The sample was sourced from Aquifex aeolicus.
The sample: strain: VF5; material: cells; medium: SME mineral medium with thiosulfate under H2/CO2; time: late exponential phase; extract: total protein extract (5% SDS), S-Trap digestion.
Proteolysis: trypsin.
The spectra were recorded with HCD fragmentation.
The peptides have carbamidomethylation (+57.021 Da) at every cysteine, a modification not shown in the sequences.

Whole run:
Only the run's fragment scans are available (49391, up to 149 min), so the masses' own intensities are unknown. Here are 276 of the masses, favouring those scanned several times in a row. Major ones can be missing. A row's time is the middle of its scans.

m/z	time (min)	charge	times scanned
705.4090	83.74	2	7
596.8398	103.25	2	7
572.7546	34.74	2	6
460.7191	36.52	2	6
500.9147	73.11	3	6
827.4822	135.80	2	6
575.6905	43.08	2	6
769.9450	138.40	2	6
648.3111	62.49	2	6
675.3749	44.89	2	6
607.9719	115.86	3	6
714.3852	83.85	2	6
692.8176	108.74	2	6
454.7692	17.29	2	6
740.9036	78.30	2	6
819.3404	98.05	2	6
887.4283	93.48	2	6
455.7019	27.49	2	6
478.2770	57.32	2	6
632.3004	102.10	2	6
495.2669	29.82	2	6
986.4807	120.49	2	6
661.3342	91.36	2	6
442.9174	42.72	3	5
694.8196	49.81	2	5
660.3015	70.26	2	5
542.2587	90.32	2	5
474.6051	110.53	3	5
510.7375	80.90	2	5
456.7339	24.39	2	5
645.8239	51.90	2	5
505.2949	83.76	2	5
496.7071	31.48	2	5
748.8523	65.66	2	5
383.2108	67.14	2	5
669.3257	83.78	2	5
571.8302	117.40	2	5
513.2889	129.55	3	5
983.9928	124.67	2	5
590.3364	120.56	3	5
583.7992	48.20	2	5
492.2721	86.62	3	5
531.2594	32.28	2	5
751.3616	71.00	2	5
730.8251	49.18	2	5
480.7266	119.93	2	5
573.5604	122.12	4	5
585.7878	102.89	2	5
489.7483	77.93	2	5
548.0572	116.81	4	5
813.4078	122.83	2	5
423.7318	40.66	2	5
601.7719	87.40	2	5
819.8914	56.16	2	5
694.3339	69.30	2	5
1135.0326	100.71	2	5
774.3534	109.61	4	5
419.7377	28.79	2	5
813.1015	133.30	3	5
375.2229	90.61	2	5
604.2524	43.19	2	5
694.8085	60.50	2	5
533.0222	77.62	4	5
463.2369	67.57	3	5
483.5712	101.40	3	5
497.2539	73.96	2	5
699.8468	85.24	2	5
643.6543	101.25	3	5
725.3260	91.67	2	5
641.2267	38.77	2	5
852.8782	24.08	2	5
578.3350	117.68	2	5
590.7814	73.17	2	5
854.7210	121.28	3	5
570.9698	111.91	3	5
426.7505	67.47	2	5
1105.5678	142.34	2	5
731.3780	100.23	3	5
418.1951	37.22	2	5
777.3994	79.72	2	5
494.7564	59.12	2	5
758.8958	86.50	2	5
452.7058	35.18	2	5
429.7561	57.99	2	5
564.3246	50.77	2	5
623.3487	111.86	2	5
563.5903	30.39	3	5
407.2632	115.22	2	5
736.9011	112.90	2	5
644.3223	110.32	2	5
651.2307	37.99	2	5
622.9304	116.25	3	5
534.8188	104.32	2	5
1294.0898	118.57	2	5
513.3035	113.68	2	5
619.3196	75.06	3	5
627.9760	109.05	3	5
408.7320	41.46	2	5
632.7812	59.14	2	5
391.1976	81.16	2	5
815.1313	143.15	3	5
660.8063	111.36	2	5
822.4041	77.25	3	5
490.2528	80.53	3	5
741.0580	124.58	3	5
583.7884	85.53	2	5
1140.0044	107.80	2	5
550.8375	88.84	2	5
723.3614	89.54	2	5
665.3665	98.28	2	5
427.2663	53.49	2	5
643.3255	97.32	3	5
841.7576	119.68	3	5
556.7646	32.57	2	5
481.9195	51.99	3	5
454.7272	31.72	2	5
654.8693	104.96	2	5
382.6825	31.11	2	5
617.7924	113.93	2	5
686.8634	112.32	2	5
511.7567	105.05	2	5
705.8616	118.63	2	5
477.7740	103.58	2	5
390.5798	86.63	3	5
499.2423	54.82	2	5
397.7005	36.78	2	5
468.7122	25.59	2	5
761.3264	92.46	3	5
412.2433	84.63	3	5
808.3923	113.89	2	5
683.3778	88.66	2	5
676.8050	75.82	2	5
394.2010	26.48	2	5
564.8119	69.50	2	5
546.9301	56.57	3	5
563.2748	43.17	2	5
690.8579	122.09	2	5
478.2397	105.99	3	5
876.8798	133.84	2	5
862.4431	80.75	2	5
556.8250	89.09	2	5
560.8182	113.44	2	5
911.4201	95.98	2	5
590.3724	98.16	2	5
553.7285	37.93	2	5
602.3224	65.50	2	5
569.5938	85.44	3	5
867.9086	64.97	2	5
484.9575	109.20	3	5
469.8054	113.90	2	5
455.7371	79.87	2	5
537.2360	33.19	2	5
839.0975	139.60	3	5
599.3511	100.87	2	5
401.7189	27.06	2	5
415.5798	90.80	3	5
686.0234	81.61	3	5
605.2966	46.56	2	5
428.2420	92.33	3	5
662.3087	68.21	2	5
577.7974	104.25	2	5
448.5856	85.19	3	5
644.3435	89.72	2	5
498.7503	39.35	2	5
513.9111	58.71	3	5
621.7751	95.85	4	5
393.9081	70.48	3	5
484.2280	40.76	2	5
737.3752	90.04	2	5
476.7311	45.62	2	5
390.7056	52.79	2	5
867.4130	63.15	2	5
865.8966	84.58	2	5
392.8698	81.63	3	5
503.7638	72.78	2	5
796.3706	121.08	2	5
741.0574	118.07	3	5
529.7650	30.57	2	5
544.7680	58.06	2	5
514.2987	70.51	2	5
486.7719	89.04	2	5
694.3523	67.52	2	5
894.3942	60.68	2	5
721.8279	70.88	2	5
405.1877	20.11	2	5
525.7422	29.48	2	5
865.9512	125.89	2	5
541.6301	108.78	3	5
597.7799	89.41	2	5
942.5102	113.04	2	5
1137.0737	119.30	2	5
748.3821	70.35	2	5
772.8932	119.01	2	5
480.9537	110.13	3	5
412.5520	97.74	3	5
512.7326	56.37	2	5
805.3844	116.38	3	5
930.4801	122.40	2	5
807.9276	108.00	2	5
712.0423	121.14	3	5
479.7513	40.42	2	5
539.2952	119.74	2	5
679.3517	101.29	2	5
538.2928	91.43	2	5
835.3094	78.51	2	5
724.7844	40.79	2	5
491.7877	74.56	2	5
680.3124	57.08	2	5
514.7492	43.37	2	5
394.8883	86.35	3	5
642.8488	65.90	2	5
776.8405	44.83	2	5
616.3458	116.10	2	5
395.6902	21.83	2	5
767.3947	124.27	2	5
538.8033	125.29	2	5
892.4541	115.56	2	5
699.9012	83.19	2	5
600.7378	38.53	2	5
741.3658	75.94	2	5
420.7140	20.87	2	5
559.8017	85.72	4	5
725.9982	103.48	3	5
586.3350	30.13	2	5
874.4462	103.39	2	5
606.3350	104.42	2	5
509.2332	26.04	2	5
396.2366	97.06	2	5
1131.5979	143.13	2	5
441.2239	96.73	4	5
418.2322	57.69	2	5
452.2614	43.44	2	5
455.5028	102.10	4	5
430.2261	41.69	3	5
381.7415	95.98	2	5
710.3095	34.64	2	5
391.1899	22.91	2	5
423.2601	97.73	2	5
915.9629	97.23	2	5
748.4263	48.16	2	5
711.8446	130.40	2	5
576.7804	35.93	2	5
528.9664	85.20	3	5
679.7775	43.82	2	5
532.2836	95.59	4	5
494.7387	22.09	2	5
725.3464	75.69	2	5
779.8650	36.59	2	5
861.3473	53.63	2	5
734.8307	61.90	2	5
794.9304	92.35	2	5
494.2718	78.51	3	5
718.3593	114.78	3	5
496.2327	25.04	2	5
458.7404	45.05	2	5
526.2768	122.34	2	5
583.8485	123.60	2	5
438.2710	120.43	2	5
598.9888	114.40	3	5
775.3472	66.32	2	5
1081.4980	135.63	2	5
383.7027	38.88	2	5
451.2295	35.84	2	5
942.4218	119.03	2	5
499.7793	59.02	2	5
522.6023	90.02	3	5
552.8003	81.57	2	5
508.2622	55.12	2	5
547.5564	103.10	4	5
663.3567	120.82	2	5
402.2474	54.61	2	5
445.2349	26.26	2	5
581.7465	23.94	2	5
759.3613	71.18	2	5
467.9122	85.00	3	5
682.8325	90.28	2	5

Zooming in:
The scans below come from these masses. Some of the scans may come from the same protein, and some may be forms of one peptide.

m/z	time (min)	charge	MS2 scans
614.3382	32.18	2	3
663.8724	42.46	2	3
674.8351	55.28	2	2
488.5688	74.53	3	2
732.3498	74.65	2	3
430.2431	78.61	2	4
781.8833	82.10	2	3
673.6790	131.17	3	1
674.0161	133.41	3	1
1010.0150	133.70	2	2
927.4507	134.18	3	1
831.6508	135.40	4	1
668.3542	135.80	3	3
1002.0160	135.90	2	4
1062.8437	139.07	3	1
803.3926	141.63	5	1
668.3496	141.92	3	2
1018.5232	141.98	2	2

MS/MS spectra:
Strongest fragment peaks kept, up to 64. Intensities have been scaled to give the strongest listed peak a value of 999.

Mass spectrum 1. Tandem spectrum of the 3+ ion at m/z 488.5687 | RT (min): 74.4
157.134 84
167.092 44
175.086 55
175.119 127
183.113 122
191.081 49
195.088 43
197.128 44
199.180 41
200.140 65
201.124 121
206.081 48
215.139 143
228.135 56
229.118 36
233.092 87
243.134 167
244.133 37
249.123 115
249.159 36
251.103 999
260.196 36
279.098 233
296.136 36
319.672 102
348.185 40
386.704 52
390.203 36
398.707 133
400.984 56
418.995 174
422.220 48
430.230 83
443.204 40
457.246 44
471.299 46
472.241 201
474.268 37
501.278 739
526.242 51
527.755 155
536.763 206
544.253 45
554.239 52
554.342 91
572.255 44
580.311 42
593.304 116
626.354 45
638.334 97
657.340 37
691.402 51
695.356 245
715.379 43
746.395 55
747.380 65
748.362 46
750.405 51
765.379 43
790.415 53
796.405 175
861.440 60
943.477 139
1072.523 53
Fragment ions: [(175.119, "y1 +R"), (501.278, "y4 +PTQ"), (638.334, "y5 +H"), (319.672, "y5(2+)"), (695.356, "y6 +G"), (348.185, "y6(2+)"), (796.405, "y7 +T"), (398.707, "y7(2+)"), (943.477, "y8 +F"), (472.241, "y8(2+)"), (1072.523, "y9 +E"), (536.763, "y9(2+)"), (593.304, "y10(2+) +I"), (279.098, "b2 +DY"), (527.755, "y9-18(2+)"), (572.255, "b10-18(2+)"), (251.103, "a2"), (167.092, "GH-28 internal"), (195.088, "GH internal"), (215.139, "IE-28 internal"), (243.134, "IE internal"), (249.123, "FT internal"), (296.136, "TGH internal"), (390.203, "IEF internal"), (443.204, "FTGH internal")]
Candidate sequences:
* DYIEFTGHPTQR 0.99
Protein: cysteine desulfurase (nifS2, O66947)

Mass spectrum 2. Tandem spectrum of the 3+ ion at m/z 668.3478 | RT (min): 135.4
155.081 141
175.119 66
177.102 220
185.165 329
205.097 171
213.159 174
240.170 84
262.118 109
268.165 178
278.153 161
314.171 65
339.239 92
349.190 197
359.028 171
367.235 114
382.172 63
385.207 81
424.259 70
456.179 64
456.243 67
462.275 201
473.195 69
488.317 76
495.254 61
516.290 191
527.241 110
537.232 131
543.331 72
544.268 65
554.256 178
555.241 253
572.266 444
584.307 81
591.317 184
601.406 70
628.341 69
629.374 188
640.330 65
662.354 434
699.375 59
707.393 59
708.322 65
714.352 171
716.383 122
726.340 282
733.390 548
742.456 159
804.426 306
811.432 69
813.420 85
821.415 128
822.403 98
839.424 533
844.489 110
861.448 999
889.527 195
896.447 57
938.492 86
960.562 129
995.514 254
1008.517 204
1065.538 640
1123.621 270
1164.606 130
Fragment ions: [(278.153, "y2 +MK"), (349.190, "y3 +A"), (462.275, "y4 +L"), (591.317, "y5 +E"), (662.354, "y6 +A"), (733.390, "y7 +A"), (804.426, "y8 +A"), (861.448, "y9 +G"), (1008.517, "y10 +F"), (1065.538, "y11 +G"), (1164.606, "y12 +V"), (716.383, "y15(2+) +PGI"), (473.195, "b5"), (572.266, "b6 +V"), (726.340, "b8 +PG"), (839.424, "b9 +I"), (938.492, "b10 +V"), (995.514, "b11 +G"), (554.256, "b6-18"), (555.241, "b6-17"), (821.415, "b9-18"), (822.403, "b9-17"), (544.268, "a6"), (811.432, "a9"), (155.081, "PG internal"), (177.102, "GF-28 internal"), (185.165, "IV-28 internal"), (205.097, "GF internal"), (213.159, "IV internal"), (262.118, "GFG internal"), (268.165, "PGI internal"), (314.171, "AEL internal"), (367.235, "VPGI internal"), (385.207, "AAEL internal")]
Candidate sequences:
* AGTENVPGIVGFGAAAELAMK 0.99
Protein: cysteine desulfurase (nifS2, O66947)

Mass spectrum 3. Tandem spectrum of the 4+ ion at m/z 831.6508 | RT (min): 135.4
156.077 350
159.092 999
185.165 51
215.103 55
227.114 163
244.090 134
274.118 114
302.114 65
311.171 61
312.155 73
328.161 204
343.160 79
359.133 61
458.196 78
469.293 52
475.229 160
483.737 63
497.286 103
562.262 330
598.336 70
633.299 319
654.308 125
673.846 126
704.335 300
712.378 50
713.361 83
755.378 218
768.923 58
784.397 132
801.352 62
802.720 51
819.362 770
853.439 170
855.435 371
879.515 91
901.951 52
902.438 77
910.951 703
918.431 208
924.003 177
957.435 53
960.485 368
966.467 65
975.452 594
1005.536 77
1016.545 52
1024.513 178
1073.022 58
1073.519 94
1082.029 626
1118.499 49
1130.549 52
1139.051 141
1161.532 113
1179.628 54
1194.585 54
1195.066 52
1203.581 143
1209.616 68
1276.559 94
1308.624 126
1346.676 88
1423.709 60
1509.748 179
Fragment ions: [(156.077, "y1 +H"), (227.114, "y2 +A"), (328.161, "y3 +T"), (475.229, "y4 +F"), (562.262, "y5 +S"), (633.299, "y6 +A"), (704.335, "y7 +A"), (819.362, "y8 +D"), (918.431, "y9 +V"), (975.452, "y10 +G"), (1161.532, "y11 +W"), (1276.559, "y12 +D"), (497.286, "b4"), (598.336, "b5 +T"), (713.361, "b6 +D"), (784.397, "b7 +A"), (855.435, "b8 +A"), (1209.616, "b12"), (1346.676, "b13 +H"), (673.846, "b13(2+)"), (1509.748, "b14 +Y"), (755.378, "b14(2+)"), (853.439, "b16(2+) +PV"), (910.951, "b17(2+) +D"), (960.485, "b18(2+) +V"), (1024.513, "b19(2+) +Q"), (1082.029, "b20(2+) +D"), (1203.581, "b22(2+) +WG"), (802.720, "b22(3+)"), (801.352, "y8-18"), (957.435, "y10-18"), (901.951, "b17-18(2+)"), (1073.022, "b20-18(2+)"), (1073.519, "b20-17(2+)"), (1195.066, "b22-17(2+)"), (185.165, "a2"), (469.293, "a4"), (215.103, "VD internal"), (274.118, "DW-28 internal"), (302.114, "DW internal"), (312.155, "PVD internal"), (343.160, "DVQ internal"), (359.133, "DWG internal"), (654.308, "PVDVQD internal"), (159.092, "Imm-W")]
Candidate sequences:
* VIFHTDAAPSLGHYPVDVQDWGVDAASFTAH 0.99
Protein: cysteine desulfurase (nifS2, O66947)

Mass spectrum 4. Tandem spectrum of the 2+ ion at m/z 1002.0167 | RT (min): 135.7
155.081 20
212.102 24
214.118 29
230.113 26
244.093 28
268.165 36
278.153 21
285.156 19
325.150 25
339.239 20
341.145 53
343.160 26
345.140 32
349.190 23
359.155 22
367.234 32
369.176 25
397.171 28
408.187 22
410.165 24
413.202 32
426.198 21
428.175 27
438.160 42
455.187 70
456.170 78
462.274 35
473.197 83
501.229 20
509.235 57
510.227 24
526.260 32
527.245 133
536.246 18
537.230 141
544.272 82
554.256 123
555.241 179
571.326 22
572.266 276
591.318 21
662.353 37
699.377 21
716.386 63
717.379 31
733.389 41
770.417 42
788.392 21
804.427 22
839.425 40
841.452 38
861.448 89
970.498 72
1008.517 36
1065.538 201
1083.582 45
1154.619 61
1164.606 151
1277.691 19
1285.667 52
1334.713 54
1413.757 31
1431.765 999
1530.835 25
Same neutral mass as scan 2, at another charge and at about the same time. Shared peaks include that scan's y6, y7, y8, y9, y10, y11, y12 and y15(2+).
Fragment ions: [(278.153, "y2 +MK"), (349.190, "y3 +A"), (462.274, "y4 +L"), (591.318, "y5 +E"), (662.353, "y6 +A"), (733.389, "y7 +A"), (804.427, "y8 +A"), (861.448, "y9 +G"), (1008.517, "y10 +F"), (1065.538, "y11 +G"), (1164.606, "y12 +V"), (1277.691, "y13 +I"), (1334.713, "y14 +G"), (1431.765, "y15 +P"), (716.386, "y15(2+)"), (1530.835, "y16 +V"), (230.113, "b3 +AGT"), (359.155, "b4 +E"), (473.197, "b5 +N"), (572.266, "b6 +V"), (839.425, "b9 +PGI"), (1413.757, "y15-18"), (212.102, "b3-18"), (341.145, "b4-18"), (455.187, "b5-18"), (456.170, "b5-17"), (554.256, "b6-18"), (555.241, "b6-17"), (544.272, "a6"), (155.081, "PG internal"), (214.118, "NV internal"), (244.093, "EN internal"), (268.165, "PGI internal"), (325.150, "ENV-18 internal"), (343.160, "ENV internal"), (345.140, "TEN internal"), (367.234, "VPGI internal"), (571.326, "PGIVGF internal")]
Candidate sequences:
* AGTENVPGIVGFGAAAELAMK 0.99
Protein: cysteine desulfurase (nifS2, O66947)

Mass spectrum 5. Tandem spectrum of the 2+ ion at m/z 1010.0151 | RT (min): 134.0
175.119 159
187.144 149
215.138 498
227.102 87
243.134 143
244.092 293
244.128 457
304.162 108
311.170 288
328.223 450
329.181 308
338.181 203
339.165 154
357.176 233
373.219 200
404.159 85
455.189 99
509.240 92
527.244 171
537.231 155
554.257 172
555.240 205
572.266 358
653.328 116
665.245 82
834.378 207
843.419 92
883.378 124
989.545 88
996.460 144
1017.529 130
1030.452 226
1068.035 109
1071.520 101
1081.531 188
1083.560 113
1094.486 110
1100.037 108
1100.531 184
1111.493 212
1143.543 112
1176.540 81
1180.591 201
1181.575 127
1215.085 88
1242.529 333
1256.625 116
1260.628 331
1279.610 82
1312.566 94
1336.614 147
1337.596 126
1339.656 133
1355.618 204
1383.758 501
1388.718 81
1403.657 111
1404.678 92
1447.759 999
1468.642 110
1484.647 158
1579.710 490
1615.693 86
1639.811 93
Against scan 2, this peptide measures about 15.99 Da heavier. The peaks in common include scan 2's b6. Moved by the same mass: that scan's y11 to 1081.531, y12 to 1180.591.
Fragment ions: [(1081.531, "y11"), (1180.591, "y12 +V"), (1447.759, "y15 +PGI"), (572.266, "b6"), (1017.529, "y11-64"), (1383.758, "y15-64"), (455.189, "b5-18"), (554.257, "b6-18"), (555.240, "b6-17"), (1181.575, "b13-18")]
Candidate sequences:
* AGTENVPGIVGFGAAAELAM[+15.9949]K 0.60
Protein: cysteine desulfurase (nifS2, O66947), if the peptide is right

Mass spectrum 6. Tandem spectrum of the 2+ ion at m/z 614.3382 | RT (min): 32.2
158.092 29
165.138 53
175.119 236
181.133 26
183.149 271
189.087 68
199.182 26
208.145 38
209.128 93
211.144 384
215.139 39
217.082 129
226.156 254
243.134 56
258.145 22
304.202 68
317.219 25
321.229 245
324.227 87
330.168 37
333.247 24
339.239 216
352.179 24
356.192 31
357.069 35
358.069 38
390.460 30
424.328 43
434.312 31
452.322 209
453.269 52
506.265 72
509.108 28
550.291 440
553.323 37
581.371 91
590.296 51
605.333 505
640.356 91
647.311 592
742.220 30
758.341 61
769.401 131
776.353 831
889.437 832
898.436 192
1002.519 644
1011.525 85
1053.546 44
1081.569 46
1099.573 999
Fragment ions: [(175.119, "y1 +R"), (647.311, "y6"), (776.353, "y7 +E"), (889.437, "y8 +I"), (1002.519, "y9 +L"), (1099.573, "y10 +P"), (550.291, "y10(2+)"), (226.156, "b2 +KP"), (339.239, "b3 +L"), (452.322, "b4 +I"), (581.371, "b5 +E"), (158.092, "y1-17"), (758.341, "y7-18"), (1081.569, "y10-18"), (208.145, "b2-18"), (209.128, "b2-17"), (321.229, "b3-18"), (434.312, "b4-18"), (424.328, "a4"), (605.333, "precursor-18(2+)"), (183.149, "PL-28 internal"), (211.144, "PL internal"), (215.139, "IE-28 internal"), (243.134, "IE internal"), (324.227, "PLI internal"), (453.269, "PLIE internal")]
Candidate sequences:
* KPLIEGGTQER 0.99
Protein: cysteine desulfurase (nifS2, O66947)

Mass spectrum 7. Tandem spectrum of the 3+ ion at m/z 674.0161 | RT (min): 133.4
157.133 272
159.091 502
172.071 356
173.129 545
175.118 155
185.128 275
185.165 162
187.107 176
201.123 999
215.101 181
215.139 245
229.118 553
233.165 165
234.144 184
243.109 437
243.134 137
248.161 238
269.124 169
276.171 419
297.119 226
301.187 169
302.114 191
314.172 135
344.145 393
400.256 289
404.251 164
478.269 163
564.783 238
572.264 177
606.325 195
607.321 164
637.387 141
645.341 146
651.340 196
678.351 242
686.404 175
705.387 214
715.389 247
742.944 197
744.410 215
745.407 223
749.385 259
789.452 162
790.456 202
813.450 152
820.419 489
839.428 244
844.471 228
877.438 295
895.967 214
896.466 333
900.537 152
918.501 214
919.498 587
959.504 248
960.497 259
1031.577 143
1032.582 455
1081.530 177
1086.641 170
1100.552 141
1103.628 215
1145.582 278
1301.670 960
Fragment ions: [(478.269, "y4"), (607.321, "y5 +E"), (678.351, "y6 +A"), (749.385, "y7 +A"), (820.419, "y8 +A"), (877.438, "y9 +G"), (1081.530, "y11 +GF"), (572.264, "b6"), (839.428, "b9 +PGI"), (301.187, "y3-64"), (813.450, "y9-64"), (715.389, "y15-18(2+)")]
Candidate sequences:
* AGTENVPGIVGFGAAAELAM[+15.9949]K isolated at M+1 0.90
Protein: cysteine desulfurase (nifS2, O66947)

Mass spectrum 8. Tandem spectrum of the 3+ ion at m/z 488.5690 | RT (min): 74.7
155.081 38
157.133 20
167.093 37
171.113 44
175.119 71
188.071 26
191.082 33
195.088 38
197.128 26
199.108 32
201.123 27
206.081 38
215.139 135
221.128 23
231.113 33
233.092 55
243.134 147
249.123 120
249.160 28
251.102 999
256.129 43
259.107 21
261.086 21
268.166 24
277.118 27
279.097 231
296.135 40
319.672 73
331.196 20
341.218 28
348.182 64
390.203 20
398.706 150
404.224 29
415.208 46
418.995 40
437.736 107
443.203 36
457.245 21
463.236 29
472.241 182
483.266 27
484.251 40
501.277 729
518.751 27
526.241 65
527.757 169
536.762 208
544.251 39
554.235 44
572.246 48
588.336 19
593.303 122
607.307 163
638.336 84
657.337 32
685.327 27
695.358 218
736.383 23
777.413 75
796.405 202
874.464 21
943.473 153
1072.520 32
The same precursor as scan 1 and at about the same time. The peaks in common include that scan's y6(2+), y7, y7(2+), y8, y8(2+), y9, y9(2+) and y10(2+).
Fragment ions: [(175.119, "y1 +R"), (404.224, "y3 +TQ"), (501.277, "y4 +P"), (638.336, "y5 +H"), (319.672, "y5(2+)"), (695.358, "y6 +G"), (348.182, "y6(2+)"), (796.405, "y7 +T"), (398.706, "y7(2+)"), (943.473, "y8 +F"), (472.241, "y8(2+)"), (1072.520, "y9 +E"), (536.762, "y9(2+)"), (593.303, "y10(2+) +I"), (279.097, "b2 +DY"), (483.266, "y4-18"), (484.251, "y4-17"), (463.236, "y8-18(2+)"), (527.757, "y9-18(2+)"), (261.086, "b2-18"), (251.102, "a2"), (167.093, "GH-28 internal"), (171.113, "PT-28 internal"), (195.088, "GH internal"), (199.108, "PT internal"), (215.139, "IE-28 internal"), (221.128, "FT-28 internal"), (231.113, "FT-18 internal"), (243.134, "IE internal"), (249.123, "FT internal"), (259.107, "EF-18 internal"), (277.118, "EF internal"), (296.135, "TGH internal"), (390.203, "IEF internal"), (443.203, "FTGH internal")]
Candidate sequences:
* DYIEFTGHPTQR 0.99
Protein: cysteine desulfurase (nifS2, O66947)

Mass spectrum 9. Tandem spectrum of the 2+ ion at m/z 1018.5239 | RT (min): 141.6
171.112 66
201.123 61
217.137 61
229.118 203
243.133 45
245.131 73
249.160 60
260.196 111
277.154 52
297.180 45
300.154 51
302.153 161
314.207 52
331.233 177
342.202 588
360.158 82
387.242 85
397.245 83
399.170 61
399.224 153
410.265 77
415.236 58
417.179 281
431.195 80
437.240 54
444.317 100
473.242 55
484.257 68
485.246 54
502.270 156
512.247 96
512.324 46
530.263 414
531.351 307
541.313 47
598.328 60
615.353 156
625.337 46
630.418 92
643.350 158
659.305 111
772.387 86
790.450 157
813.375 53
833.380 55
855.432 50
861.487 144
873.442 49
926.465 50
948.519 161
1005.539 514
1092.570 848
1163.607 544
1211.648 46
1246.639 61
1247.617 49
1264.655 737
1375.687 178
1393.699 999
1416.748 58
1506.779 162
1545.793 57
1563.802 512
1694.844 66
Fragment ions: [(260.196, "y2 +LK"), (331.233, "y3 +A"), (444.317, "y4 +L"), (531.351, "y5 +S"), (630.418, "y6 +V"), (790.450, "y7 +C"), (861.487, "y8 +A"), (948.519, "y9 +S"), (1005.539, "y10 +G"), (1092.570, "y11 +S"), (1163.607, "y12 +A"), (1264.655, "y13 +T"), (1393.699, "y14 +E"), (1506.779, "y15 +I"), (1563.802, "y16 +G"), (1694.844, "y17 +M"), (229.118, "b2 +LD"), (342.202, "b3 +L"), (473.242, "b4 +M"), (530.263, "b5 +G"), (643.350, "b6 +I"), (772.387, "b7 +E"), (873.442, "b8 +T"), (1246.639, "y13-18"), (1247.617, "y13-17"), (1375.687, "y14-18"), (1545.793, "y16-18"), (625.337, "b6-18"), (855.432, "b8-18"), (926.465, "b9-18"), (201.123, "a2"), (314.207, "a3"), (502.270, "a5"), (615.353, "a6"), (171.112, "GI internal"), (217.137, "LM-28 internal"), (243.133, "IE internal"), (245.131, "LM internal"), (300.154, "GIE internal"), (302.153, "LMG internal"), (360.158, "DLM internal"), (415.236, "LMGI internal"), (417.179, "DLMG internal"), (431.195, "MGIE internal")]
Candidate sequences:
* LDLMGIETASGSACVSLALK 0.99
Protein: cysteine desulfurase (nifS2, O66947)

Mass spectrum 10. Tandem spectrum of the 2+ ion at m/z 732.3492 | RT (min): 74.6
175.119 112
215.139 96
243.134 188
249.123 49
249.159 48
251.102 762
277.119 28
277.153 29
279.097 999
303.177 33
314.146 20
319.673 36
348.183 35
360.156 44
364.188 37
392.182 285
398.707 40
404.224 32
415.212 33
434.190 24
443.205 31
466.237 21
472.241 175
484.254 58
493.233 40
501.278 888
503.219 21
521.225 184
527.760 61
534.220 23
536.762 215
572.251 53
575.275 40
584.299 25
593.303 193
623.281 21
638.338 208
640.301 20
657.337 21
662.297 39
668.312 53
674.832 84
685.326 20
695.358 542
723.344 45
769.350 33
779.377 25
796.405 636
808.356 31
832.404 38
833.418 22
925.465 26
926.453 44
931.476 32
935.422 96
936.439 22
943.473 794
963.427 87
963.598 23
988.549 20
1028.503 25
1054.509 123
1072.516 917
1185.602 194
The same neutral mass as scan 1, in a different charge state and at about the same time. Recurring here: that scan's y6(2+), y7, y7(2+), y8, y8(2+), y9, y9(2+) and y10(2+).
Fragment ions: [(175.119, "y1 +R"), (303.177, "y2 +Q"), (404.224, "y3 +T"), (501.278, "y4 +P"), (638.338, "y5 +H"), (695.358, "y6 +G"), (348.183, "y6(2+)"), (796.405, "y7 +T"), (398.707, "y7(2+)"), (943.473, "y8 +F"), (472.241, "y8(2+)"), (1072.516, "y9 +E"), (536.762, "y9(2+)"), (1185.602, "y10 +I"), (593.303, "y10(2+)"), (674.832, "y11(2+) +Y"), (279.097, "b2 +DY"), (392.182, "b3 +I"), (521.225, "b4 +E"), (963.427, "b8"), (484.254, "y4-17"), (779.377, "y7-17"), (925.465, "y8-18"), (926.453, "y8-17"), (1054.509, "y9-18"), (527.760, "y9-18(2+)"), (584.299, "y10-18(2+)"), (808.356, "b7-18"), (251.102, "a2"), (364.188, "a3"), (935.422, "a8"), (723.344, "precursor-18(2+)"), (215.139, "IE-28 internal"), (243.134, "IE internal"), (249.123, "FT internal"), (249.159, "YI-28 internal"), (277.119, "EF internal"), (277.153, "YI internal"), (443.205, "FTGH internal")]
Candidate sequences:
* DYIEFTGHPTQR 0.99
Protein: cysteine desulfurase (nifS2, O66947)

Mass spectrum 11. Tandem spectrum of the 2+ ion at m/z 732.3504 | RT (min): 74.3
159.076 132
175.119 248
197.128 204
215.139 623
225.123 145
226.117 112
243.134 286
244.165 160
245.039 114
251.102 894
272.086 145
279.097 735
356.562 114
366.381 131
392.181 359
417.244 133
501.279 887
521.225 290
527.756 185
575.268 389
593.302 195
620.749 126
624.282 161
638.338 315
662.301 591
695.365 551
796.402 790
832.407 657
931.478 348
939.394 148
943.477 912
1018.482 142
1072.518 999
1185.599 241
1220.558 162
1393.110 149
The same neutral mass as scan 8, at another charge and at about the same time. Recurring here: scan 8's y1, y4, y5, y6, y7, y8, y9 and y10(2+).
Fragment ions: [(175.119, "y1 +R"), (501.279, "y4 +PTQ"), (638.338, "y5 +H"), (695.365, "y6 +G"), (796.402, "y7 +T"), (943.477, "y8 +F"), (1072.518, "y9 +E"), (1185.599, "y10 +I"), (593.302, "y10(2+)"), (279.097, "b2 +DY"), (392.181, "b3 +I"), (521.225, "b4 +E"), (527.756, "y9-18(2+)"), (251.102, "a2"), (159.076, "TG internal"), (215.139, "IE-28 internal"), (225.123, "IE-18 internal"), (243.134, "IE internal")]
Candidate sequences:
* DYIEFTGHPTQR 0.99
Protein: cysteine desulfurase (nifS2, O66947)

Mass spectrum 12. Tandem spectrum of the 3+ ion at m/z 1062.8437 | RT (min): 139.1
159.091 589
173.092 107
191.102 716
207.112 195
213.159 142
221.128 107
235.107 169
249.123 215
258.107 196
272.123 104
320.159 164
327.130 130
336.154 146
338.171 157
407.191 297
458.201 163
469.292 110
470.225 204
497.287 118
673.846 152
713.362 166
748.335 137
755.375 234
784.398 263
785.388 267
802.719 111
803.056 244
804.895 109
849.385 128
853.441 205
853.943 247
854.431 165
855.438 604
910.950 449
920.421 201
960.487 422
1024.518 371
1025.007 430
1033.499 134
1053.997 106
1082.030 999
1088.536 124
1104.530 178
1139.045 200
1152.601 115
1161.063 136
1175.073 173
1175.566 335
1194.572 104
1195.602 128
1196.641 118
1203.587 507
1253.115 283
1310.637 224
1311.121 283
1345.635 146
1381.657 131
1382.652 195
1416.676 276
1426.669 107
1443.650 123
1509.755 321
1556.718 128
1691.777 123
Relative to scan 3, the neutral mass is about 137.06 Da lighter. Shared peaks include scan 3's b14, b14(2+), b16(2+), b17(2+), b18(2+), b19(2+), b20(2+) and b22(2+). Moved by the same mass: scan 3's y3 to 191.102 (y2 here), y4 to 338.171 (y3 here).
Fragment ions: [(191.102, "y2 +TA"), (338.171, "y3 +F"), (1345.635, "y26(2+)"), (213.159, "b2 +VI"), (497.287, "b4 +FH"), (713.362, "b6 +TD"), (784.398, "b7 +A"), (855.438, "b8 +A"), (1152.601, "b11 +PSL"), (673.846, "b13(2+) +GH"), (1509.755, "b14 +Y"), (755.375, "b14(2+)"), (853.441, "b16(2+) +PV"), (910.950, "b17(2+) +D"), (960.487, "b18(2+) +V"), (1024.518, "b19(2+) +Q"), (1082.030, "b20(2+) +D"), (1175.073, "b21(2+) +W"), (1203.587, "b22(2+) +G"), (1253.115, "b23(2+) +V"), (1310.637, "b24(2+) +D"), (1381.657, "b26(2+) +AA"), (173.092, "y2-18"), (320.159, "y3-18"), (407.191, "y4-18"), (1194.572, "b22-18(2+)"), (1416.676, "b27-17(2+)"), (469.292, "a4"), (207.112, "SF-28 internal"), (221.128, "FT-28 internal"), (235.107, "SF internal"), (249.123, "FT internal"), (258.107, "DAA internal"), (272.123, "GVD internal"), (336.154, "SFT internal"), (458.201, "DWGV internal"), (159.091, "Imm-W"), (853.943, "b16(2+) 13C"), (1175.566, "b21(2+) 13C")]
Candidate sequences:
* VIFHTDAAPSLGHYPVDVQDWGVDAASFTA 0.99
Protein: cysteine desulfurase (nifS2, O66947)

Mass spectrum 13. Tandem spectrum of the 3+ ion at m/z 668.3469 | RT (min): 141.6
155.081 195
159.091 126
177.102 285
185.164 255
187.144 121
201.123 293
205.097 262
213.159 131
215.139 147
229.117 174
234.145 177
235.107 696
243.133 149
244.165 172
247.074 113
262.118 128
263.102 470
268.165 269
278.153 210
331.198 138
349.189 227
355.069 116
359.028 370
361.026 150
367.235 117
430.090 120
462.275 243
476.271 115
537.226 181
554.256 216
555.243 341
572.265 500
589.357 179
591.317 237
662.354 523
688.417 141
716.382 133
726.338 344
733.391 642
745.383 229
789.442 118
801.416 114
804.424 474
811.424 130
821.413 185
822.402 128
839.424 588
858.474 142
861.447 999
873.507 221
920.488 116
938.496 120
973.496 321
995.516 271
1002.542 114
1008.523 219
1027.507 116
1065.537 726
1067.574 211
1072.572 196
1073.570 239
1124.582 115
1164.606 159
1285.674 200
Same neutral mass as scan 4, in a different charge state, but 6 min later. Shared peaks include that scan's y6, y7, y8, y9, y10, y11, y12 and y15(2+).
Fragment ions: [(278.153, "y2 +MK"), (349.189, "y3 +A"), (462.275, "y4 +L"), (591.317, "y5 +E"), (662.354, "y6 +A"), (733.391, "y7 +A"), (804.424, "y8 +A"), (861.447, "y9 +G"), (1008.523, "y10 +F"), (1065.537, "y11 +G"), (1164.606, "y12 +V"), (716.382, "y15(2+) +PGI"), (572.265, "b6"), (726.338, "b8 +PG"), (839.424, "b9 +I"), (938.496, "b10 +V"), (995.516, "b11 +G"), (554.256, "b6-18"), (555.243, "b6-17"), (821.413, "b9-18"), (822.402, "b9-17"), (920.488, "b10-18"), (1124.582, "b12-18"), (811.424, "a9"), (155.081, "PG internal"), (177.102, "GF-28 internal"), (185.164, "IV-28 internal"), (205.097, "GF internal"), (213.159, "IV internal"), (215.139, "EL-28 internal"), (243.133, "EL internal"), (262.118, "GFG internal"), (268.165, "PGI internal"), (367.235, "VPGI internal")]
Candidate sequences:
* AGTENVPGIVGFGAAAELAMK 0.99
Protein: cysteine desulfurase (nifS2, O66947)
Probably mixed in: DFVDLWDLSPK (2+), giving y2 244.165, b2 263.102, y3 331.198, y6 745.383, y7 858.474, y8 973.496, y9 1072.572

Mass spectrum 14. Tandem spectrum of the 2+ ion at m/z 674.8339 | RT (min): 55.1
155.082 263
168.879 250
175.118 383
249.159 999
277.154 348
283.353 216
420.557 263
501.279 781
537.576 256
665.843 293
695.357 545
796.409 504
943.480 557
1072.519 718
Relative to scan 10, this peptide measures about 115.03 Da lighter. The peaks in common include scan 10's y1, y4, y6, y7, y8 and y9. Shifted by that mass: scan 10's b3 to 277.154 (b2 here).
Fragment ions: [(175.118, "y1 +R"), (501.279, "y4 +PTQ"), (695.357, "y6 +GH"), (796.409, "y7 +T"), (943.480, "y8 +F"), (1072.519, "y9 +E"), (277.154, "b2 +YI"), (249.159, "a2")]
Candidate sequences:
* YIEFTGHPTQR 0.99
Protein: cysteine desulfurase (nifS2, O66947)

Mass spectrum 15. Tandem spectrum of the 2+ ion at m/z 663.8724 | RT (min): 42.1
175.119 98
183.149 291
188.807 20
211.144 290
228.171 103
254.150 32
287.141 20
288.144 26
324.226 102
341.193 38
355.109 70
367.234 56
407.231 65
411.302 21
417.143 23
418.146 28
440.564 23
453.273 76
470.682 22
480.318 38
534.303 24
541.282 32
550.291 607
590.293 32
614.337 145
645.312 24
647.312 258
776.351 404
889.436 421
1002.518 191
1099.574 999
Against scan 6, this peptide measures about 99.07 Da heavier. Recurring here: scan 6's y1, y6, y7, y8, y9, y10 and y10(2+).
Fragment ions: [(175.119, "y1 +R"), (590.293, "y5"), (647.312, "y6 +G"), (776.351, "y7 +E"), (889.436, "y8 +I"), (1002.518, "y9 +L"), (1099.574, "y10 +P"), (550.291, "y10(2+)"), (614.337, "y11(2+) +K"), (228.171, "b2 +VK"), (541.282, "y10-18(2+)"), (211.144, "b2-17"), (324.226, "PLI internal"), (453.273, "PLIE internal")]
Candidate sequences:
* VKPLIEGGTQER 0.99
Protein: cysteine desulfurase (nifS2, O66947)

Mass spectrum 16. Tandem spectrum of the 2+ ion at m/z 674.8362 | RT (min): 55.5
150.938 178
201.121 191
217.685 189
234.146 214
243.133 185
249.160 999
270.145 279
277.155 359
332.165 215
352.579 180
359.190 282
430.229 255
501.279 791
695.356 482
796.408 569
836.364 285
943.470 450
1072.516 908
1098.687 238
Same precursor as scan 14 and at about the same time. Recurring here: that scan's b2, y4, y6, y7, y8 and y9.
Fragment ions: [(501.279, "y4"), (695.356, "y6 +GH"), (796.408, "y7 +T"), (943.470, "y8 +F"), (1072.516, "y9 +E"), (277.155, "b2 +YI"), (249.160, "a2"), (243.133, "IE internal")]
Candidate sequences:
* YIEFTGHPTQR 0.99
Protein: cysteine desulfurase (nifS2, O66947)

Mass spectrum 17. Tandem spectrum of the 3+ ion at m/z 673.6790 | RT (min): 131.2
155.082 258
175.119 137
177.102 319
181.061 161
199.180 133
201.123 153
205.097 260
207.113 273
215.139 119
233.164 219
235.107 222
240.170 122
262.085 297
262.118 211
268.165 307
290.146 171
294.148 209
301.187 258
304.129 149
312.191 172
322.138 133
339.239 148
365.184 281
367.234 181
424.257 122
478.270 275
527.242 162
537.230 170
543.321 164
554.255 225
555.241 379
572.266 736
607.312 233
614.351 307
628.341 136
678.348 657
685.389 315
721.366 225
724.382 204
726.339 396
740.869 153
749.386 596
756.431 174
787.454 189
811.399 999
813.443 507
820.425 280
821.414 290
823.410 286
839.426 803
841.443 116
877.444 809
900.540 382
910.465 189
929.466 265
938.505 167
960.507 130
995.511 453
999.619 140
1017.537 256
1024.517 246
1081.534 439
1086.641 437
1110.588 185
Compared with scan 2, this peptide measures about 15.99 Da heavier. Shared peaks include that scan's b6, b8, b9, b10 and b11. Moved by the same mass: that scan's y2 to 294.148, y3 to 365.184, y4 to 478.270, y5 to 607.312, y6 to 678.348.
Fragment ions: [(294.148, "y2 +M[+15.9949]K"), (365.184, "y3 +A"), (478.270, "y4 +L"), (607.312, "y5 +E"), (678.348, "y6 +A"), (749.386, "y7 +A"), (820.425, "y8 +A"), (877.444, "y9 +G"), (1024.517, "y10 +F"), (1081.534, "y11 +G"), (724.382, "y15(2+)"), (572.266, "b6"), (726.339, "b8 +PG"), (839.426, "b9 +I"), (938.505, "b10 +V"), (995.511, "b11 +G"), (301.187, "y3-64"), (614.351, "y6-64"), (685.389, "y7-64"), (813.443, "y9-64"), (1017.537, "y11-64"), (554.255, "b6-18"), (555.241, "b6-17"), (821.414, "b9-18"), (155.082, "PG internal"), (177.102, "GF-28 internal"), (205.097, "GF internal"), (262.118, "GFG internal"), (268.165, "PGI internal"), (367.234, "VPGI internal"), (424.257, "PGIVG internal")]
Candidate sequences:
* AGTENVPGIVGFGAAAELAM[+15.9949]K 0.99
Protein: cysteine desulfurase (nifS2, O66947)
Probably mixed in: YASLVPFFGSEK (2+), giving b2 235.107, b3 322.138, y7 811.399, y8 910.465, y10 1110.588

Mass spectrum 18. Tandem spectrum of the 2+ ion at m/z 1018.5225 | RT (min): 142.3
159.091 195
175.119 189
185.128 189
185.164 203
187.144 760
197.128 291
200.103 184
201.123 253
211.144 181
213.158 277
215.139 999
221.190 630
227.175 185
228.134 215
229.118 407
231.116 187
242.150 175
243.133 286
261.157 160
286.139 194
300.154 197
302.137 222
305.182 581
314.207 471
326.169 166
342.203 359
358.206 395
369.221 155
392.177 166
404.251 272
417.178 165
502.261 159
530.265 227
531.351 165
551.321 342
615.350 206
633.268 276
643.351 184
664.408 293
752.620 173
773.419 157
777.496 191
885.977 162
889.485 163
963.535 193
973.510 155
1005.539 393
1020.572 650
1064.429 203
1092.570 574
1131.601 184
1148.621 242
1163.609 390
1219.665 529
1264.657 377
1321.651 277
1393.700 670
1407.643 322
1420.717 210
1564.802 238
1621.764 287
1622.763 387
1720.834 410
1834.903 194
The same precursor as scan 9. The peaks in common include scan 9's b5, b6, y5, y10, y11, y12, y13 and y14.
Fragment ions: [(531.351, "y5"), (1005.539, "y10"), (1092.570, "y11 +S"), (1163.609, "y12 +A"), (1264.657, "y13 +T"), (1393.700, "y14 +E"), (229.118, "b2 +LD"), (342.203, "b3 +L"), (530.265, "b5 +MG"), (643.351, "b6 +I"), (773.419, "y7-17"), (201.123, "a2"), (314.207, "a3"), (615.350, "a6"), (300.154, "GIE internal"), (302.137, "ETA internal"), (417.178, "DLMG internal")]
Candidate sequences:
* LDLMGIETASGSACVSLALK 0.90
Protein: cysteine desulfurase (nifS2, O66947)
Probably mixed in: TIVMLEDAYHFVSDVIAQGGEILFVGTK (3+), giving b2 215.139, y3 305.182, y4 404.251, y5 551.321, y10 1020.572, y12 1219.665, b14 1621.764, b15 1720.834

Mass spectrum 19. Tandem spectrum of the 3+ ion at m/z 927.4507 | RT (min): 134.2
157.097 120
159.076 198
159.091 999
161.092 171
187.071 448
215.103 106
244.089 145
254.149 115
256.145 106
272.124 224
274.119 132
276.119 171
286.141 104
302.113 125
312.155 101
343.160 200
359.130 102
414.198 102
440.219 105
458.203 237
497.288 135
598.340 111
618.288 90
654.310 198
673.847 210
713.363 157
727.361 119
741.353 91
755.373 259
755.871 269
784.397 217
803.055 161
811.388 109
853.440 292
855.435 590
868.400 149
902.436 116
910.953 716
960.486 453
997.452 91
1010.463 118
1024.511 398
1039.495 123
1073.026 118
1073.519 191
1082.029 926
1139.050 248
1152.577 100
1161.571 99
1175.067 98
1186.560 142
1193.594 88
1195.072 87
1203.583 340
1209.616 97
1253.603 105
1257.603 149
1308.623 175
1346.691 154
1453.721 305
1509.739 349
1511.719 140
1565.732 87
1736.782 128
Relative to scan 12, this peptide measures about 406.18 Da lighter. The peaks in common include scan 12's b14(2+), b16(2+), b17(2+), b18(2+), b19(2+), b20(2+), b21(2+) and b22(2+).
Fragment ions: [(161.092, "y2 +AA"), (276.119, "y3 +D"), (618.288, "y6 +WGV"), (497.288, "b4"), (598.340, "b5 +T"), (713.363, "b6 +D"), (784.397, "b7 +A"), (855.435, "b8 +A"), (1209.616, "b12"), (1346.691, "b13 +H"), (673.847, "b13(2+)"), (1509.739, "b14 +Y"), (755.373, "b14(2+)"), (853.440, "b16(2+) +PV"), (910.953, "b17(2+) +D"), (960.486, "b18(2+) +V"), (1024.511, "b19(2+) +Q"), (1082.029, "b20(2+) +D"), (1175.067, "b21(2+) +W"), (1203.583, "b22(2+) +G"), (414.198, "y5-18"), (1073.026, "b20-18(2+)"), (1073.519, "b20-17(2+)"), (1195.072, "b22-17(2+)"), (157.097, "GV internal"), (159.076, "DA-28 internal"), (187.071, "DA internal"), (215.103, "VD internal"), (272.124, "GVD internal"), (274.119, "DW-28 internal"), (286.141, "VDA internal"), (302.113, "DW internal"), (312.155, "PVD internal"), (343.160, "DVQ internal"), (458.203, "DWGV internal"), (654.310, "PVDVQD internal"), (159.091, "Imm-W"), (755.871, "b14(2+) 13C")]
Candidate sequences:
* VIFHTDAAPSLGHYPVDVQDWGVDAA 0.99
Protein: cysteine desulfurase (nifS2, O66947)

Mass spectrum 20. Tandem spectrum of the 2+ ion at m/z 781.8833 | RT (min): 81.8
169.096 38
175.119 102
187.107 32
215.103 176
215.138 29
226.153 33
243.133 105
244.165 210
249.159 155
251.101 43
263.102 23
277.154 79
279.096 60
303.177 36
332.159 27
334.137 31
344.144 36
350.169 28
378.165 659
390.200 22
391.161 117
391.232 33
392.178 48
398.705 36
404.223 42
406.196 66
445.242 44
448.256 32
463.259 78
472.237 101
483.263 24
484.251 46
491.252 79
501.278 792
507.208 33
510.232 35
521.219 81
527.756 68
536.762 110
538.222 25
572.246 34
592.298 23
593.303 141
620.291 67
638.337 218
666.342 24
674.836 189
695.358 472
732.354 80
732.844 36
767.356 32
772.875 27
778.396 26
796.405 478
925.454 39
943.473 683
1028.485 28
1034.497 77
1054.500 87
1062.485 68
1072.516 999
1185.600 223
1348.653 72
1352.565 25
Relative to scan 11, this peptide measures about 99.07 Da heavier. The peaks in common include that scan's y4, y5, y6, y7, y8, y9, y10 and y10(2+). Shifted by that mass: that scan's b2 to 378.165 (b3 here), b3 to 491.252 (b4 here), b4 to 620.291 (b5 here).
Fragment ions: [(175.119, "y1 +R"), (303.177, "y2 +Q"), (404.223, "y3 +T"), (501.278, "y4 +P"), (638.337, "y5 +H"), (695.358, "y6 +G"), (796.405, "y7 +T"), (398.705, "y7(2+)"), (943.473, "y8 +F"), (472.237, "y8(2+)"), (1072.516, "y9 +E"), (536.762, "y9(2+)"), (1185.600, "y10 +I"), (593.303, "y10(2+)"), (1348.653, "y11 +Y"), (674.836, "y11(2+)"), (732.354, "y12(2+) +D"), (215.103, "b2 +VD"), (378.165, "b3 +Y"), (491.252, "b4 +I"), (620.291, "b5 +E"), (767.356, "b6 +F"), (1062.485, "b9 +TGH"), (483.263, "y4-18"), (484.251, "y4-17"), (778.396, "y7-18"), (925.454, "y8-18"), (1054.500, "y9-18"), (527.756, "y9-18(2+)"), (187.107, "a2"), (350.169, "a3"), (592.298, "a5"), (1034.497, "a9"), (772.875, "precursor-18(2+)"), (215.138, "IE-28 internal"), (243.133, "IE internal"), (249.159, "YI-28 internal"), (251.101, "DY-28 internal"), (277.154, "YI internal"), (279.096, "DY internal"), (390.200, "IEF internal"), (392.178, "DYI internal"), (406.196, "YIE internal")]
Candidate sequences:
* VDYIEFTGHPTQR 0.99
Protein: cysteine desulfurase (nifS2, O66947)

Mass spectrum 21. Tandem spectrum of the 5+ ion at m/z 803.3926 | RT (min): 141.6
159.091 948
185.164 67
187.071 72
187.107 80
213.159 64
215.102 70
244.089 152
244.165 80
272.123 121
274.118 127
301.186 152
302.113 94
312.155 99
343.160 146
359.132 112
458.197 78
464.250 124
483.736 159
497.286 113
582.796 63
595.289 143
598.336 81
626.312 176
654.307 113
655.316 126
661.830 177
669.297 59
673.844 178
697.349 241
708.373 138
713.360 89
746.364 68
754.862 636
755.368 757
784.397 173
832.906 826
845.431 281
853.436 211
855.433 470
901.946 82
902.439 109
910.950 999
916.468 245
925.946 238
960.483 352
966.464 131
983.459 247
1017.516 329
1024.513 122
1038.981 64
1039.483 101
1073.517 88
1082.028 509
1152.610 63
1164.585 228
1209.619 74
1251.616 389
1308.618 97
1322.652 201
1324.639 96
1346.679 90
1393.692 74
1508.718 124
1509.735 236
Against scan 3, the neutral mass is about 689.35 Da heavier. Recurring here: that scan's b13, b13(2+), b14, b16(2+), b17(2+), b18(2+), b19(2+) and b20(2+). Moved by the same mass: scan 3's y1 to 845.431 (y7 here), y2 to 916.468 (y8 here), y3 to 1017.516 (y9 here), y4 to 1164.585 (y10 here), y5 to 1251.616 (y11 here).
Fragment ions: [(244.165, "y2 +PK"), (301.186, "y3 +G"), (464.250, "y4 +Y"), (595.289, "y5 +M"), (708.373, "y6 +L"), (845.431, "y7 +H"), (916.468, "y8 +A"), (1017.516, "y9 +T"), (1164.585, "y10 +F"), (582.796, "y10(2+)"), (1251.616, "y11 +S"), (626.312, "y11(2+)"), (1322.652, "y12 +A"), (661.830, "y12(2+)"), (1393.692, "y13 +A"), (697.349, "y13(2+)"), (1508.718, "y14 +D"), (754.862, "y14(2+)"), (832.906, "y16(2+) +GV"), (925.946, "y17(2+) +W"), (983.459, "y18(2+) +D"), (213.159, "b2 +VI"), (497.286, "b4 +FH"), (598.336, "b5 +T"), (713.360, "b6 +D"), (784.397, "b7 +A"), (855.433, "b8 +A"), (1152.610, "b11 +PSL"), (1209.619, "b12 +G"), (1346.679, "b13 +H"), (673.844, "b13(2+)"), (1509.735, "b14 +Y"), (853.436, "b16(2+) +PV"), (910.950, "b17(2+) +D"), (960.483, "b18(2+) +V"), (1024.513, "b19(2+) +Q"), (1082.028, "b20(2+) +D"), (1038.981, "y19-17(2+)"), (746.364, "b14-18(2+)"), (901.946, "b17-18(2+)"), (1073.517, "b20-17(2+)"), (185.164, "a2"), (187.071, "DA internal"), (187.107, "VD-28 internal"), (215.102, "VD internal"), (272.123, "GVD internal"), (274.118, "DW-28 internal"), (302.113, "DW internal"), (312.155, "PVD internal"), (343.160, "DVQ internal"), (359.132, "DWG internal"), (654.307, "PVDVQD internal"), (655.316, "PSLGHY internal"), (159.091, "Imm-W"), (755.368, "y14(2+) 13C"), (1039.483, "y19-17(2+) 13C")]
Candidate sequences:
* VIFHTDAAPSLGHYPVDVQDWGVDAASFTAHLMYGPK 0.99
Protein: cysteine desulfurase (nifS2, O66947)

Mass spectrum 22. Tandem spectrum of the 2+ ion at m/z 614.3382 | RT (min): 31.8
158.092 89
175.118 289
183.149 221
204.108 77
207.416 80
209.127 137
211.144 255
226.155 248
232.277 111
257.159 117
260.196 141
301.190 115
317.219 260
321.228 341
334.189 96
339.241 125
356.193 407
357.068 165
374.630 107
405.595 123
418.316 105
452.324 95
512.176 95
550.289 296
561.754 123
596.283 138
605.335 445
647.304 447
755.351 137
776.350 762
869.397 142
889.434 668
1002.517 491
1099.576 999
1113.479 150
Same precursor as scan 6 and at about the same time. Shared peaks include scan 6's b4, y1, y6, y7, y8, y9, y10 and y10(2+).
Fragment ions: [(175.118, "y1 +R"), (647.304, "y6"), (776.350, "y7 +E"), (889.434, "y8 +I"), (1002.517, "y9 +L"), (1099.576, "y10 +P"), (550.289, "y10(2+)"), (226.155, "b2 +KP"), (339.241, "b3 +L"), (452.324, "b4 +I"), (158.092, "y1-17"), (209.127, "b2-17"), (321.228, "b3-18"), (605.335, "precursor-18(2+)"), (183.149, "PL-28 internal"), (211.144, "PL internal")]
Candidate sequences:
* KPLIEGGTQER 0.99
Protein: cysteine desulfurase (nifS2, O66947)

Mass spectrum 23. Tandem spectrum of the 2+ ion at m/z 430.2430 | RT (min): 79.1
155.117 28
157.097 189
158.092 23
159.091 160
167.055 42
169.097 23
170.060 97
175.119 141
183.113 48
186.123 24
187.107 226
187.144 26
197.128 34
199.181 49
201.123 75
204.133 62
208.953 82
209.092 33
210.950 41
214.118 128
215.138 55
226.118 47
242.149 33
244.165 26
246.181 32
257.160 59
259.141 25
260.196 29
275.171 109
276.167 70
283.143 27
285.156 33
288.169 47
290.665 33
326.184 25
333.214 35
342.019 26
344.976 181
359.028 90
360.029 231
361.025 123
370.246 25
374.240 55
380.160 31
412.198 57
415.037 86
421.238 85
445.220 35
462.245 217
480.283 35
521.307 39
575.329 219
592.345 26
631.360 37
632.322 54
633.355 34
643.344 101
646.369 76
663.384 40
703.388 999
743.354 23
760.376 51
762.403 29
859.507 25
Fragment ions: [(175.119, "y1 +R"), (276.167, "y2 +T"), (462.245, "y3 +W"), (575.329, "y4 +L"), (288.169, "y4(2+)"), (646.369, "y5 +A"), (703.388, "y6 +G"), (157.097, "b2 +GV"), (214.118, "b3 +G"), (285.156, "b4 +A"), (158.092, "y1-17"), (259.141, "y2-17"), (445.220, "y3-17"), (186.123, "a3"), (257.160, "a4"), (421.238, "precursor-18(2+)"), (242.149, "GAL internal"), (159.091, "Imm-W")]
Candidate sequences:
* GVGALWTR 0.99
Protein: cysteine desulfurase (nifS2, O66947)

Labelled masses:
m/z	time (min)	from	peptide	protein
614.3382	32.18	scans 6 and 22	KPLIEGGTQER	nifS2
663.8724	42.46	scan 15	VKPLIEGGTQER	nifS2
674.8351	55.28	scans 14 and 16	YIEFTGHPTQR	nifS2
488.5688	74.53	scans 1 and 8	DYIEFTGHPTQR	nifS2
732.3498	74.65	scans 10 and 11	DYIEFTGHPTQR	nifS2
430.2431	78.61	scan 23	GVGALWTR	nifS2
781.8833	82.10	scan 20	VDYIEFTGHPTQR	nifS2
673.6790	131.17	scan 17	AGTENVPGIVGFGAAAELAM[+15.9949]K	nifS2
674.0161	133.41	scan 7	AGTENVPGIVGFGAAAELAM[+15.9949]K isolated at M+1	nifS2
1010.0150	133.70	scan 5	AGTENVPGIVGFGAAAELAM[+15.9949]K (uncertain)	nifS2, if the peptide is right
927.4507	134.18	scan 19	VIFHTDAAPSLGHYPVDVQDWGVDAA	nifS2
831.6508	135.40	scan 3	VIFHTDAAPSLGHYPVDVQDWGVDAASFTAH	nifS2
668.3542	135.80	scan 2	AGTENVPGIVGFGAAAELAMK	nifS2
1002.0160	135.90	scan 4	AGTENVPGIVGFGAAAELAMK	nifS2
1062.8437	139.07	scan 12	VIFHTDAAPSLGHYPVDVQDWGVDAASFTA	nifS2
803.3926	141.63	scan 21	VIFHTDAAPSLGHYPVDVQDWGVDAASFTAHLMYGPK	nifS2
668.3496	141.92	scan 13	AGTENVPGIVGFGAAAELAMK	nifS2
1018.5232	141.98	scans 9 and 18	LDLMGIETASGSACVSLALK	nifS2

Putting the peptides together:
- Scans 1, 2, 3, 4, 6, 7, 8, 9, 10, 11, 12, 13, 14, 15, 16, 17, 18, 19, 20, 21, 22 and 23: 12 peptides of cysteine desulfurase (nifS2, O66947). These scans cover residues 181-225, 230-241, 245-265, 289-301 and 322-341 of its 406 residues. Scan 5 may belong here too.